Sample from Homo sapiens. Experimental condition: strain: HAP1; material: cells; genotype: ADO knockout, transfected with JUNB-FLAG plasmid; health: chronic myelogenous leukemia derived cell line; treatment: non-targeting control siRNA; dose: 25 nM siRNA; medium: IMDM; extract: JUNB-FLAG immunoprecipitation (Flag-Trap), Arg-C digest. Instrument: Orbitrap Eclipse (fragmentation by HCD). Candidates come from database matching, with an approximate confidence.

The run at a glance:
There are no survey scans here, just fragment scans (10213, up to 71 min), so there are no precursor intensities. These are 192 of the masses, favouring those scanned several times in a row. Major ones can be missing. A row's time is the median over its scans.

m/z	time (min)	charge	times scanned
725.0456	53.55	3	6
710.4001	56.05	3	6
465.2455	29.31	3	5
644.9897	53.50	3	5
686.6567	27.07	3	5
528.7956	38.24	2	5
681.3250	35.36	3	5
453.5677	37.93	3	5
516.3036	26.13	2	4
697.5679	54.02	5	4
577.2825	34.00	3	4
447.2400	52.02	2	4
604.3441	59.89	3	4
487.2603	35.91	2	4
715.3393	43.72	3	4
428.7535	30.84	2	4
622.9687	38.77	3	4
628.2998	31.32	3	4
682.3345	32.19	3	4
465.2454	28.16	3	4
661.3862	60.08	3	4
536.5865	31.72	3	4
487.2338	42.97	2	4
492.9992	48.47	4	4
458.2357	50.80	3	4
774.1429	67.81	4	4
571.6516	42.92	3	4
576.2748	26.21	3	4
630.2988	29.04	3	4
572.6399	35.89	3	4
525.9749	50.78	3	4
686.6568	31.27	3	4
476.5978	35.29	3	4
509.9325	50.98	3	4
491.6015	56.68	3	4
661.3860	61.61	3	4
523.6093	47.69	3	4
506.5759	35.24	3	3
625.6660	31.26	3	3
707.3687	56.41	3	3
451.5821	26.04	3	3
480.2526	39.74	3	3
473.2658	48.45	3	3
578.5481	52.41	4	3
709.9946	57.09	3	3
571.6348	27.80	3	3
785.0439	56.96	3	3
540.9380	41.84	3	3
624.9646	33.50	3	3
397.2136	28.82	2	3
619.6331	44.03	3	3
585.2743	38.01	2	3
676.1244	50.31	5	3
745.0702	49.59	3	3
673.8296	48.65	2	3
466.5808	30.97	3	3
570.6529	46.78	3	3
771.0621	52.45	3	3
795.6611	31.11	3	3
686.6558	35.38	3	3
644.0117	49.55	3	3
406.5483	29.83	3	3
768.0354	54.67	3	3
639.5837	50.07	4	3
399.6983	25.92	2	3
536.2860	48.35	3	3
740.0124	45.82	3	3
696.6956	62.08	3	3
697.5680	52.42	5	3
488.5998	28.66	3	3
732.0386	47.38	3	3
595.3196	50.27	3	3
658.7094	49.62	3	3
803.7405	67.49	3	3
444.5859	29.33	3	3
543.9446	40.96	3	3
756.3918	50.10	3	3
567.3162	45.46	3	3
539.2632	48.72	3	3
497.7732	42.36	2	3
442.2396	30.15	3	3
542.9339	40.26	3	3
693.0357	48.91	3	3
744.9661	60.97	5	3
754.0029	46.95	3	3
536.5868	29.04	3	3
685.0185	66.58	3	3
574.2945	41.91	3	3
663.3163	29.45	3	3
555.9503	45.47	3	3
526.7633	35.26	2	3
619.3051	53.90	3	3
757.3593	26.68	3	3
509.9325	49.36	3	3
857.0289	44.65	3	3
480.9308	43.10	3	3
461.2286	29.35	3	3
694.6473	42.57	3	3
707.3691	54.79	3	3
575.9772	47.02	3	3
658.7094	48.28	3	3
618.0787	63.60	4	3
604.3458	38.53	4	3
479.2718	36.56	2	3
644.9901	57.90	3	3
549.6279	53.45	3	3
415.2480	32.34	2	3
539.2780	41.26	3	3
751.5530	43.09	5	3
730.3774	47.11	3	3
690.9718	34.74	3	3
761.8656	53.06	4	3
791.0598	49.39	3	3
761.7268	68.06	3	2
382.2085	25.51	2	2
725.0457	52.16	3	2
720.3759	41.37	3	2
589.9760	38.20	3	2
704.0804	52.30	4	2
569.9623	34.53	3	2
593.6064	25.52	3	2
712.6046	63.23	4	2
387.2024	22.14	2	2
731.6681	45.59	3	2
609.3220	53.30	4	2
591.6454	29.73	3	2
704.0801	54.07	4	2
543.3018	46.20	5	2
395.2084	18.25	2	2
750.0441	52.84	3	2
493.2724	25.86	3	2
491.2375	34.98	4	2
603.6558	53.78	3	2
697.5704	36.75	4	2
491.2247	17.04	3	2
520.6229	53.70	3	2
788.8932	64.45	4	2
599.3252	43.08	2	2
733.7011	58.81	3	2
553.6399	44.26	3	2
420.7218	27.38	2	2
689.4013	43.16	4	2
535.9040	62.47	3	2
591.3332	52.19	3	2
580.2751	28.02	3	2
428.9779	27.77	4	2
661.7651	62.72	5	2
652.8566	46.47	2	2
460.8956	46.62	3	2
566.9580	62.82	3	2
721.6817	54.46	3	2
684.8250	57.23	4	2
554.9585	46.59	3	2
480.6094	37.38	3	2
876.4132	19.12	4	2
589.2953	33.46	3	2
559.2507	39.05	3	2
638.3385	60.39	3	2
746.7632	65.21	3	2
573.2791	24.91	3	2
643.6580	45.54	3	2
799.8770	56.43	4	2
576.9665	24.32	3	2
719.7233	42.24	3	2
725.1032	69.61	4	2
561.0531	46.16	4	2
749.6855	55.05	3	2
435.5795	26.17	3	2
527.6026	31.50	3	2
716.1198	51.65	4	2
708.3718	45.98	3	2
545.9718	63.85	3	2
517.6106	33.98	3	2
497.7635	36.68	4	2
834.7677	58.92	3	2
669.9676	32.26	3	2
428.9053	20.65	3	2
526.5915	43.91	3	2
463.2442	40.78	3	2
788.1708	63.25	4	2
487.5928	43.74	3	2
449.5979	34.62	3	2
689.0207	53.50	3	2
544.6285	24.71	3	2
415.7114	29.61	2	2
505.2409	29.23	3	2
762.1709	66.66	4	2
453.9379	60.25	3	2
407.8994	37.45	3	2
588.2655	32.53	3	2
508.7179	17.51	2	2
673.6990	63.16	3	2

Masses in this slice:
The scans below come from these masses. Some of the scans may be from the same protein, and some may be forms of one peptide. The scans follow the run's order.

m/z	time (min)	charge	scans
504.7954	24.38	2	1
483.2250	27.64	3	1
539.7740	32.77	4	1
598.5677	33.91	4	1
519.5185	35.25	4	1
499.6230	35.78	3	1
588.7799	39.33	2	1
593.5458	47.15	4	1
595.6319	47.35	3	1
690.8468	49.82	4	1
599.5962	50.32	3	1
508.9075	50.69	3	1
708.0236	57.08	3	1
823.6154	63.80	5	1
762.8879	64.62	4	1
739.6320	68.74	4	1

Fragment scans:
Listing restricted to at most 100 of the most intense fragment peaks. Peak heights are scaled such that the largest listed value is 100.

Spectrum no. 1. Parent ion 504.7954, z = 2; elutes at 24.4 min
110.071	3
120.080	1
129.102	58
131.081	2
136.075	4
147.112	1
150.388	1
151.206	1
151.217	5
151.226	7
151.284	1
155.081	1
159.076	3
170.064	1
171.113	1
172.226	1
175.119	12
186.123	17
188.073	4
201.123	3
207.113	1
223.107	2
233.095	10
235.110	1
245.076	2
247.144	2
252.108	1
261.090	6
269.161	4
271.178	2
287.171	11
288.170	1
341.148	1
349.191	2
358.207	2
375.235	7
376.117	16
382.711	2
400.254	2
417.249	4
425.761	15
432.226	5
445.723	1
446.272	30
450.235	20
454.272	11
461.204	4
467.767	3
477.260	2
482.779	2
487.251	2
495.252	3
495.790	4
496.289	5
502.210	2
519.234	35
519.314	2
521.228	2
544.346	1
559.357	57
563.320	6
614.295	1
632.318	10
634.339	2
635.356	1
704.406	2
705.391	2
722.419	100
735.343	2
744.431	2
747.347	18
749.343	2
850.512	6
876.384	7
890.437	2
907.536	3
What each peak is:
- 722.419: y6
- 559.357: y5
- 446.272: y4
- 450.235: b4
- 186.123: internal GK
- 425.761: y7++
- 175.119: y1
- 287.171: b3
- 454.272: y8++
- 375.235: y3
- 850.512: y7
- 563.320: b5
- 432.226: b4-H2O
- 496.289: parent-H2O++ M+1
- 136.075: imm. Y
- 495.790: parent-H2O++
- 417.249: y7-NH3++
- 269.161: b3-H2O
- 159.076: b2
- 201.123: internal SL
- 907.536: y8
- 705.391: y6-NH3
- 271.178: y2-NH3
- 358.207: y3-NH3
- 704.406: y6-H2O
- 131.081: a2
Proposed peptide: TGKYLASLR
Estimated confidence: firm, 99%

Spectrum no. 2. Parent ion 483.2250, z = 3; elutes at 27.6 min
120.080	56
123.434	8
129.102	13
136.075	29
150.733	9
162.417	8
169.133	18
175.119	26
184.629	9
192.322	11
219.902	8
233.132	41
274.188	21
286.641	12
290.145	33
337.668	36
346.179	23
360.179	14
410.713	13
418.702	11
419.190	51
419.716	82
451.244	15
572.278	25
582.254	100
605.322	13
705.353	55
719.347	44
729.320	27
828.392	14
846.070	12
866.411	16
What each peak is:
- 582.254: y4
- 120.080: imm. F
- 419.190: y3
- 719.347: b6
- 290.145: y2
- 136.075: imm. Y
- 729.320: y5
- 175.119: y1
- 572.278: b5
- 866.411: b7
- 360.179: b6++
- 286.641: b5++
Proposed peptide: GKRDDFFYEDR
Estimated confidence: firm, 99%

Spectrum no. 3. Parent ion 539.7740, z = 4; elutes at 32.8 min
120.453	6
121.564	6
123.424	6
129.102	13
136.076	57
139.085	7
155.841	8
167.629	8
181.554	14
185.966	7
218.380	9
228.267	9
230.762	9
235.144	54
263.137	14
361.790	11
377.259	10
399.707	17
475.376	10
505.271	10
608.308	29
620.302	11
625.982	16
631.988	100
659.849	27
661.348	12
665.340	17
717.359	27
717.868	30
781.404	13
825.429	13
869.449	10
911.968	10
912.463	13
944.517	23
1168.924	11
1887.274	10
What each peak is:
- 631.988: y18+++
- 136.076: imm. Y
- 235.144: a2
- 608.308: y17+++
- 659.849: y12++
- 717.359: y13++
- 263.137: b2
- 912.463: y17++ M+1
- 781.404: y14++
- 620.302: y6
- 505.271: y5
- 911.968: y17++
Proposed peptide: YVASSSKDGSVRIWDTTAGR
Estimated confidence: good, 90%

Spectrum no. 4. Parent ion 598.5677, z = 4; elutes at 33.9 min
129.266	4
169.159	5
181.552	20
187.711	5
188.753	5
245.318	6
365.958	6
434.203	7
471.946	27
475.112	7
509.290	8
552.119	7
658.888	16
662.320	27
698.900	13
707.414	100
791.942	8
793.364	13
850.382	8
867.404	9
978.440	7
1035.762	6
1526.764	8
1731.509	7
What each peak is:
- 707.414: y13++
- 471.946: y13+++
- 662.320: b6
- 658.888: y12++
- 793.364: b7
- 698.900: y13-NH3++
- 850.382: b8
- 978.440: b9
Proposed peptide: KSMSLDMGQPSQANTKKLLGTR
Estimated confidence: good, 90%

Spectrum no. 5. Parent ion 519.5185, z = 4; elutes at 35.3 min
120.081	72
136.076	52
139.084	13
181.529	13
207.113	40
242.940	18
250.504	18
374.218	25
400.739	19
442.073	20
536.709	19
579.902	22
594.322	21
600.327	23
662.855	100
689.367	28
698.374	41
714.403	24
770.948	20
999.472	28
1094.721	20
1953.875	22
What each peak is:
- 120.081: imm. F
- 374.218: y3
- 714.403: y13++
- 600.327: y16+++
- 400.739: y7++
Proposed peptide: FEEELAAREAELNAKAQR
Estimated confidence: tentative, 60%

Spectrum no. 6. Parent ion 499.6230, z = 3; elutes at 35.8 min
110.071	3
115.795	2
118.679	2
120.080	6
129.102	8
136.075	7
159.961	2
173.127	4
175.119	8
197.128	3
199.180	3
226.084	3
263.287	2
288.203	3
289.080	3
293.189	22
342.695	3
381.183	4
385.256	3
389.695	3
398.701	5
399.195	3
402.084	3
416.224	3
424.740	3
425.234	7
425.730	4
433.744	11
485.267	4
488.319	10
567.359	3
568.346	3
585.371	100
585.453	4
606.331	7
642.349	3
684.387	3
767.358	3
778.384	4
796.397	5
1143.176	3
What each peak is:
- 585.371: y5
- 293.189: y5++
- 488.319: y4
- 175.119: y1
- 398.701: b7-NH3++
- 796.397: b7-NH3
- 568.346: y5-NH3
- 288.203: y2
- 226.084: b2-NH3
- 197.128: internal VP
- 567.359: y5-H2O
Proposed peptide: QNQKLNSVPSILR
Estimated confidence: good, 90%

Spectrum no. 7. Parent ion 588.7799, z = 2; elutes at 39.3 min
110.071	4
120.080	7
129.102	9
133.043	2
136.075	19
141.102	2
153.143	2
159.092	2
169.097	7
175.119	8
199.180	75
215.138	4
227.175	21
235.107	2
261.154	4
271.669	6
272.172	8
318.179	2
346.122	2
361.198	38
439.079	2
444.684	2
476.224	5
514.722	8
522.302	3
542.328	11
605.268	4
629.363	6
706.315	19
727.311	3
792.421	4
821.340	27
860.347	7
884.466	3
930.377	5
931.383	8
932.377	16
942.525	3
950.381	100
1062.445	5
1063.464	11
What each peak is:
- 950.381: y7
- 199.180: a2
- 361.198: y2
- 821.340: y6
- 227.175: b2
- 706.315: y5
- 932.377: y7-H2O
- 1063.464: y8
- 175.119: y1
- 476.224: y3
- 605.268: y4
- 346.122: internal EDT
- 159.092: imm. W
Proposed peptide: LIEDTEDWR
Estimated confidence: firm, 99%

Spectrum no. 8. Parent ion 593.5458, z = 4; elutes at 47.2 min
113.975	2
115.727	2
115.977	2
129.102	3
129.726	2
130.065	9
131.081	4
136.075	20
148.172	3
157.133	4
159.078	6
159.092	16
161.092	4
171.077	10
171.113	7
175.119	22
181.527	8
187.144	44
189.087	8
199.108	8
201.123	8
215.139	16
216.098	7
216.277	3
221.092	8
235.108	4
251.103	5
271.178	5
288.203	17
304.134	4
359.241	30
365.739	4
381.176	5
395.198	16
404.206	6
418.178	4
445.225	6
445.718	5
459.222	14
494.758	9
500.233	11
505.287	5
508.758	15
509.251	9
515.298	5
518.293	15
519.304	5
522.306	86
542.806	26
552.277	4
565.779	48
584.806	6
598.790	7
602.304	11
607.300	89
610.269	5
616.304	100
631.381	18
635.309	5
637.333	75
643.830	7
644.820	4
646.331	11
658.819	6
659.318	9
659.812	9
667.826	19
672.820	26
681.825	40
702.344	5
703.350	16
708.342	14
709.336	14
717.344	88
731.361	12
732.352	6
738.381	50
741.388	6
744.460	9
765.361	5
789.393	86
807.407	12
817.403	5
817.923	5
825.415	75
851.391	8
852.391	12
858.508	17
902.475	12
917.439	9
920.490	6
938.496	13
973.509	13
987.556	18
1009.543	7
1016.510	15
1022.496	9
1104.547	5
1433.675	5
What each peak is:
- 616.304: b11++
- 607.300: b11-H2O++
- 717.344: b13++
- 522.306: y4
- 637.333: y5
- 825.415: y7
- 738.381: y6
- 565.779: b10++
- 187.144: a2
- 681.825: b12++
- 359.241: y3
- 672.820: b12-H2O++
- 175.119: y1
- 136.075: imm. Y
- 288.203: y2
- 159.092: imm. W
- 215.139: b2
- 508.758: b9++
- 1016.510: b9
- 708.342: b13-H2O++
- 459.222: b8++
- 938.496: y8
- 807.407: y7-H2O
- 731.361: b7
- 171.077: internal ST-H2O
- 917.439: b8
- 189.087: internal ST
- 201.123: internal LS
- 216.098: internal NT
- 1009.543: y9
- 404.206: y7-H2O++
- 920.490: y8-H2O
- 817.403: b15++
- 1433.675: b13
- 271.178: y2-NH3
- 418.178: internal NTMA
- 304.134: internal TMA
- 235.108: internal YA
- 161.092: internal ST-CO
Proposed peptide: TLQGHGHWVNTMALSTDYALR
Estimated confidence: firm, 99%
Apparently also in the isolation window: TPENLITEIR [z=2] - b2 199.108, y4 518.293, y5 631.381, y6 744.460, y7 858.508, y8 987.556

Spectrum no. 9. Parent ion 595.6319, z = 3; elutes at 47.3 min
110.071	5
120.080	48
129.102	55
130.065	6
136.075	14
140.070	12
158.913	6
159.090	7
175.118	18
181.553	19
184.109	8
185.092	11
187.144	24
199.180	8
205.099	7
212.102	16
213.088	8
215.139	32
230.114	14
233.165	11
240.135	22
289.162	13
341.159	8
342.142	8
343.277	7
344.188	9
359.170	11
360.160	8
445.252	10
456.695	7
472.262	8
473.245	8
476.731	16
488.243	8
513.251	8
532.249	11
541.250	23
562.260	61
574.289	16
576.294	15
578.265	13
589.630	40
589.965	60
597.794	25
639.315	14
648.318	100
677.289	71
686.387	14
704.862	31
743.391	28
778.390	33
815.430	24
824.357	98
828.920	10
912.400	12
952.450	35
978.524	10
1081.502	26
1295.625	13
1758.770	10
What each peak is: no assignments
Proposed peptide: unknown

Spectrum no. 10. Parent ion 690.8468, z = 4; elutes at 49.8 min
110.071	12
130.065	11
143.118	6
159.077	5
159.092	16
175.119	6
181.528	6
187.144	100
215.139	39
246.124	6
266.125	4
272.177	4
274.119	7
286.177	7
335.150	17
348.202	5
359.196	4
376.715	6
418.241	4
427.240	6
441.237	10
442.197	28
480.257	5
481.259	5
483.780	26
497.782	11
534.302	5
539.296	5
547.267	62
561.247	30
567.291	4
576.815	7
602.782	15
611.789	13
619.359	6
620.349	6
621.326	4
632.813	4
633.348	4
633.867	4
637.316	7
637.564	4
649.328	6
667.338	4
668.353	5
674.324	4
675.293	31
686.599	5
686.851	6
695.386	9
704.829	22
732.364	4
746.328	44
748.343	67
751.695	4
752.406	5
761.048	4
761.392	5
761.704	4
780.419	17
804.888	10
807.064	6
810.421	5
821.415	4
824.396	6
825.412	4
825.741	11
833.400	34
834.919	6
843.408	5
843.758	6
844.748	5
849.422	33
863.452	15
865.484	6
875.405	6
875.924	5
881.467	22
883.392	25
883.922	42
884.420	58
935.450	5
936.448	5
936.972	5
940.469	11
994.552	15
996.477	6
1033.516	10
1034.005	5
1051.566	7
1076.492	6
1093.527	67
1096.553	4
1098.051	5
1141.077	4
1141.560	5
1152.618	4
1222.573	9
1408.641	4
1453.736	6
What each peak is:
- 187.144: a2
- 1093.527: y9
- 748.343: y12++
- 547.267: y9++
- 884.420: y15++ M+1
- 746.328: y6
- 883.922: y15++
- 215.139: b2
- 833.400: y14++
- 849.422: y22+++
- 675.293: y5
- 561.247: y4
- 442.197: y7++
- 883.392: y7
- 704.829: y11++
- 881.467: b8
- 335.150: y2
- 159.092: imm. W
- 994.552: b9
- 602.782: y10-H2O++
- 863.452: b8-H2O
- 611.789: y10++
- 110.071: imm. H
- 825.741: y21+++
- 940.469: y16++
- 497.782: b9++
- 804.888: y13++
- 1033.516: y17++
- 441.237: b8++
- 695.386: b7
- 1222.573: y10
- 286.177: b3
- 637.316: y22++++
- 274.119: internal SW
- 576.815: b11++
- 1076.492: y9-NH3
- 686.851: parent-NH3++++ M+1
- 875.405: y15-NH3++
- 996.477: y8
- 175.119: y1
- 246.124: internal SW-CO
- 824.396: y14-H2O++
- 539.296: b10-H2O++
- 159.077: internal TG
- 480.257: b5
- 348.202: b7++
- 686.599: parent-NH3++++
- 668.353: b13-NH3++
- 761.392: b14-NH3++
- 567.291: b6
- 633.348: b12++
- 761.048: y19+++
- 637.564: y22++++ M+1
- 1408.641: y11
- 1152.618: b11
- 1141.077: y19++
- 266.125: internal AGH
- 359.196: internal TGLS
Proposed peptide: TLAGHSKWITGLSWEPLHANPEC(+57.02)R
Estimated confidence: firm, 99%

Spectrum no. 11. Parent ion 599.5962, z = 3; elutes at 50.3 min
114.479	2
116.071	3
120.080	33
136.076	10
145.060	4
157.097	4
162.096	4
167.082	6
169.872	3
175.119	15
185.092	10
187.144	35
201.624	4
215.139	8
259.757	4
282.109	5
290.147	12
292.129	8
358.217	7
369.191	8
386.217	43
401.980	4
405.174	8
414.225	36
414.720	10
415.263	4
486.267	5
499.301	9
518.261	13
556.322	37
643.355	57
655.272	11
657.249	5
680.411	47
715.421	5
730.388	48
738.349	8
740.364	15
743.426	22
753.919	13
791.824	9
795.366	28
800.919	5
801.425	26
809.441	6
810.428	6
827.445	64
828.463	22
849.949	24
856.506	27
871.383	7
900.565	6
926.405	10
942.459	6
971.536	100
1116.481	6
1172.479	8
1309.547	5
What each peak is:
- 187.144: a2
- 795.366: y7
- 175.119: y1
- 518.261: y4
- 290.147: y2
- 655.272: y11++
- 926.405: y8
- 136.076: imm. Y
- 791.824: y13++
- 405.174: y3
- 1172.479: y10
- 738.349: y6
- 215.139: b2
- 871.383: b7
- 1116.481: b10
- 1309.547: y11
Proposed peptide: TLLC(+57.02)HDMMGGYLDDR
Estimated confidence: firm, 99%

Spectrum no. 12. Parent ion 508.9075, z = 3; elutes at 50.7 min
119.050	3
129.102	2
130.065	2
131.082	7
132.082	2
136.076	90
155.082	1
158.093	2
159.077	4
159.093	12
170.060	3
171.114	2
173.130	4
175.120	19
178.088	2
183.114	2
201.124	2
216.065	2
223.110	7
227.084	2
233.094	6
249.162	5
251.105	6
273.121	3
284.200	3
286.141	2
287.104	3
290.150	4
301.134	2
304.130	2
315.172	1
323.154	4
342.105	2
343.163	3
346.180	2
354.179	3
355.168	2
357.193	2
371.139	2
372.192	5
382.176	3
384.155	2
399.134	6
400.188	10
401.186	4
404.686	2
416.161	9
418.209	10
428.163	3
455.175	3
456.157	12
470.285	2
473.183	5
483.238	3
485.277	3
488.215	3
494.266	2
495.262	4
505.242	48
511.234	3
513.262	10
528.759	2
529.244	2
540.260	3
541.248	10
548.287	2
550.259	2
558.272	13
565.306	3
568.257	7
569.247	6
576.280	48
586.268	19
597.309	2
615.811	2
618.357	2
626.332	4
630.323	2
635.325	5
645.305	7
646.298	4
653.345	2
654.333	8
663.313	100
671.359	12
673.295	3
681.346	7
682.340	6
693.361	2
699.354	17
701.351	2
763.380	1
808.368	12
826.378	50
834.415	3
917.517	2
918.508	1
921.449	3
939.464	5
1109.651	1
What each peak is:
- 663.313: y6
- 136.076: imm. Y
- 826.378: y7
- 505.242: y4
- 576.280: y5
- 586.268: b6
- 175.120: y1
- 699.354: b7
- 558.272: y5-H2O
- 808.368: y7-H2O
- 159.093: imm. W
- 671.359: a7
- 418.209: y3
- 416.161: b4
- 223.110: internal YS-CO
- 645.305: y6-H2O
- 568.257: b6-H2O
- 681.346: b7-H2O
- 131.082: internal SA-CO
- 251.105: internal YS
- 233.094: internal YS-H2O
- 473.183: b5
- 939.464: y8
- 159.077: internal SA
- 401.186: y3-NH3
- 290.150: y2
- 323.154: y6-H2O++
- 284.200: internal GLL
- 921.449: y8-H2O
- 488.215: y4-NH3
- 455.175: b5-H2O
- 273.121: y2-NH3
- 287.104: internal GGDG
- 343.163: internal GDGL
- 404.686: y7-H2O++
- 301.134: b3
- 171.114: internal GL
- 286.141: internal DGL
- 158.093: y1-NH3
Proposed peptide: WGGDGLLYSASQDR
Estimated confidence: firm, 99%

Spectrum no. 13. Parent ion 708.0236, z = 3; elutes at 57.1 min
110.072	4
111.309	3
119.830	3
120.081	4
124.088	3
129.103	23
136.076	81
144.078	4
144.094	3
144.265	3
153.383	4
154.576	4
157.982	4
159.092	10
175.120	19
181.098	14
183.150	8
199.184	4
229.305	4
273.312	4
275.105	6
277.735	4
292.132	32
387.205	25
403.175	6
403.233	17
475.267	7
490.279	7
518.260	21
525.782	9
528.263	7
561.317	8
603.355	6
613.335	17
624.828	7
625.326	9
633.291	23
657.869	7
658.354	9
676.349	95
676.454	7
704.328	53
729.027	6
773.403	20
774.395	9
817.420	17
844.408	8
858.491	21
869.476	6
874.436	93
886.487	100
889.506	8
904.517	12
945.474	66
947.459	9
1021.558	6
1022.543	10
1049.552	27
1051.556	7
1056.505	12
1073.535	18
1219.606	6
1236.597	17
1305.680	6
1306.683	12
What each peak is:
- 886.487: b8
- 676.349: b6
- 874.436: y8
- 136.076: imm. Y
- 945.474: y9
- 704.328: y6
- 292.132: internal YQ
- 1049.552: b9
- 387.205: b7++
- 633.291: y5
- 518.260: y4
- 858.491: a8
- 773.403: b7
- 175.120: y1
- 1073.535: y10
- 403.233: y3
- 817.420: y7
- 1236.597: y11
- 1056.505: y10-NH3
- 625.326: b11++ M+1
- 561.317: b5
- 624.828: b11++
- 490.279: b4
- 528.263: y10-H2O++
- 1021.558: a9
- 1305.680: b12
- 120.081: b2-NH3++
Proposed peptide: RVSFADPIYQAGLADDIDR
Estimated confidence: firm, 99%

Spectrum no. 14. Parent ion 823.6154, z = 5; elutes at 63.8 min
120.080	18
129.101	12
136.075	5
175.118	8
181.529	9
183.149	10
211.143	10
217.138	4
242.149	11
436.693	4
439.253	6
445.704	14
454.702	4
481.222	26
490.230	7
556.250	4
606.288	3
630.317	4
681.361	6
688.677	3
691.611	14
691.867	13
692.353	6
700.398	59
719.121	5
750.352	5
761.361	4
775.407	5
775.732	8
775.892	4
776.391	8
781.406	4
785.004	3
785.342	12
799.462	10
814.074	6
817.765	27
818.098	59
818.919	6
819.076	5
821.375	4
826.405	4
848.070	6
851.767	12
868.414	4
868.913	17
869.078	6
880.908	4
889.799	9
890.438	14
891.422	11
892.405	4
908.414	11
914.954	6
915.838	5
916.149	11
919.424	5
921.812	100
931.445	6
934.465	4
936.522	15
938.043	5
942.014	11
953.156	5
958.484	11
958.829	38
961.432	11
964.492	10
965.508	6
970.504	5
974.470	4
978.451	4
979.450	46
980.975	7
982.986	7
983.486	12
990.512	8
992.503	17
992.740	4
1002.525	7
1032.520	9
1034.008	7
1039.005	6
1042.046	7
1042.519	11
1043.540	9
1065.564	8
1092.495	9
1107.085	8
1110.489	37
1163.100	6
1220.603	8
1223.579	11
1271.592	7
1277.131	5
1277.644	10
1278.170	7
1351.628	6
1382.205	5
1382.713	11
What each peak is:
- 921.812: y24+++
- 700.398: y6
- 979.450: b11
- 1110.489: b12
- 481.222: b11-H2O++
- 120.080: imm. F
- 992.503: y17++
- 936.522: y8
- 445.704: b10-H2O++
- 851.767: y22+++
- 983.486: y17-H2O++
- 1382.713: y24++ M+1
- 242.149: internal LQ
- 961.432: b11-H2O
- 908.414: b10
- 1223.579: b13
- 964.492: y25+++
- 211.143: internal PL
- 799.462: y7
- 1277.644: y22++ M+1
- 183.149: internal PL-CO
- 1092.495: b12-H2O
- 175.118: y1
- 775.732: y20+++
- 1065.564: y9
- 1220.603: y21++
- 1042.046: y18++
- 490.230: b11++
- 814.074: y21+++
- 1351.628: b14
- 1163.100: y20++
- 439.253: internal PLLD
- 1277.131: y22++
- 750.352: b8
- 1382.205: y24++
- 826.405: y14++
- 821.375: b9
- 454.702: b10++
- 606.288: b6
Proposed peptide: DSFKAGGSASAMLQPLLDNQVGFKNMQNVEHVPLSLDR
Estimated confidence: firm, 99%

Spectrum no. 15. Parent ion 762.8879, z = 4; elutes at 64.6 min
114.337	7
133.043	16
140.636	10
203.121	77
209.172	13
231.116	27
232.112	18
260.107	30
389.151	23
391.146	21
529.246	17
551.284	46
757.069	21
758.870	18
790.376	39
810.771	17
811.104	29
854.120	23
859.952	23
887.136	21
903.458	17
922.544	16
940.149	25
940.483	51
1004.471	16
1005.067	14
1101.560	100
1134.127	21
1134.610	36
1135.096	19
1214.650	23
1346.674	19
What each peak is:
- 1101.560: y11
- 203.121: a2
- 940.483: y26+++ M+1
- 551.284: y11++
- 790.376: y8
- 260.107: internal VC(+57.02)
- 811.104: y23+++ M+1
- 231.116: b2
- 940.149: y26+++
- 1214.650: y12
- 389.151: internal C(+57.02)VE
- 1134.127: y22++
- 391.146: b3
- 232.112: internal VC(+57.02)-CO
- 810.771: y23+++
- 903.458: y9
- 133.043: imm. C(cam)
Proposed peptide: MVC(+57.02)VEYPGVVRDVAKMLPTLGGEEGVSR
Estimated confidence: good, 90%

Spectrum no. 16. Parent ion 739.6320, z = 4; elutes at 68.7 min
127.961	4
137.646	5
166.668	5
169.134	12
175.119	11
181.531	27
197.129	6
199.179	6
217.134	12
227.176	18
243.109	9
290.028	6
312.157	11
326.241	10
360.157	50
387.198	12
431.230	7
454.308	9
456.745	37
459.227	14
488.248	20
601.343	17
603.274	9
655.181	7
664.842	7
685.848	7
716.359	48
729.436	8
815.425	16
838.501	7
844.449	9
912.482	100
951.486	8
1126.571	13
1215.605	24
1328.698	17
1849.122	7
What each peak is:
- 912.482: y8
- 360.157: internal PFD
- 716.359: y6
- 456.745: y8++
- 1215.605: b11
- 488.248: y4
- 227.176: b2
- 1328.698: b12
- 815.425: y7
- 459.227: internal PFDV
- 1126.571: y10
- 387.198: y3
- 169.134: internal VP-CO
- 175.119: y1
- 312.157: internal DVP
- 326.241: b3
- 243.109: internal GGQ
- 454.308: b4
- 844.449: b7
- 729.436: b6
- 685.848: y12++
- 197.129: internal VP
- 199.179: a2
Proposed peptide: LLVQFQDEGGQLLGSPFDVPVDITPDR
Estimated confidence: firm, 99%

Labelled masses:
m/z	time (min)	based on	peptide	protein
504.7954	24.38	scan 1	TGKYLASLR	NLE1
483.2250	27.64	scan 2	GKRDDFFYEDR	RBM7
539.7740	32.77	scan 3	YVASSSKDGSVRIWDTTAGR	NLE1
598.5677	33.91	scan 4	KSMSLDMGQPSQANTKKLLGTR	NF1
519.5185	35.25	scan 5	FEEELAAREAELNAKAQR (uncertain)	NUCB1, if the peptide is right
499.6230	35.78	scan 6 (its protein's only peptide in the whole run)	QNQKLNSVPSILR	PPP4R3B (rests on one peptide)
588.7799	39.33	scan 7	LIEDTEDWR	PDLIM5
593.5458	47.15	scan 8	TLQGHGHWVNTMALSTDYALR	NLE1
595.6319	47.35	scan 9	unassigned	-
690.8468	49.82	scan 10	TLAGHSKWITGLSWEPLHANPEC(+57.02)R	NLE1
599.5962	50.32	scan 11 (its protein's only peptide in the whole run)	TLLC(+57.02)HDMMGGYLDDR	ENGASE (rests on one peptide)
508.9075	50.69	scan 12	WGGDGLLYSASQDR	NLE1
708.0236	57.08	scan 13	RVSFADPIYQAGLADDIDR	RIF1
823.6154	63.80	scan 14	DSFKAGGSASAMLQPLLDNQVGFKNMQNVEHVPLSLDR	PSMB1
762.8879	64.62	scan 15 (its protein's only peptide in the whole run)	MVC(+57.02)VEYPGVVRDVAKMLPTLGGEEGVSR	GTF3C5 (rests on one peptide)
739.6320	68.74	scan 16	LLVQFQDEGGQLLGSPFDVPVDITPDR	NLE1

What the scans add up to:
- Scans 1, 3, 8, 10, 12 and 16: 6 peptides of Notchless protein homolog 1 (NLE1, Q9NVX2). These scans cover residues 17-43, 194-237, 254-267, 282-302 and 403-411 of its 485 residues.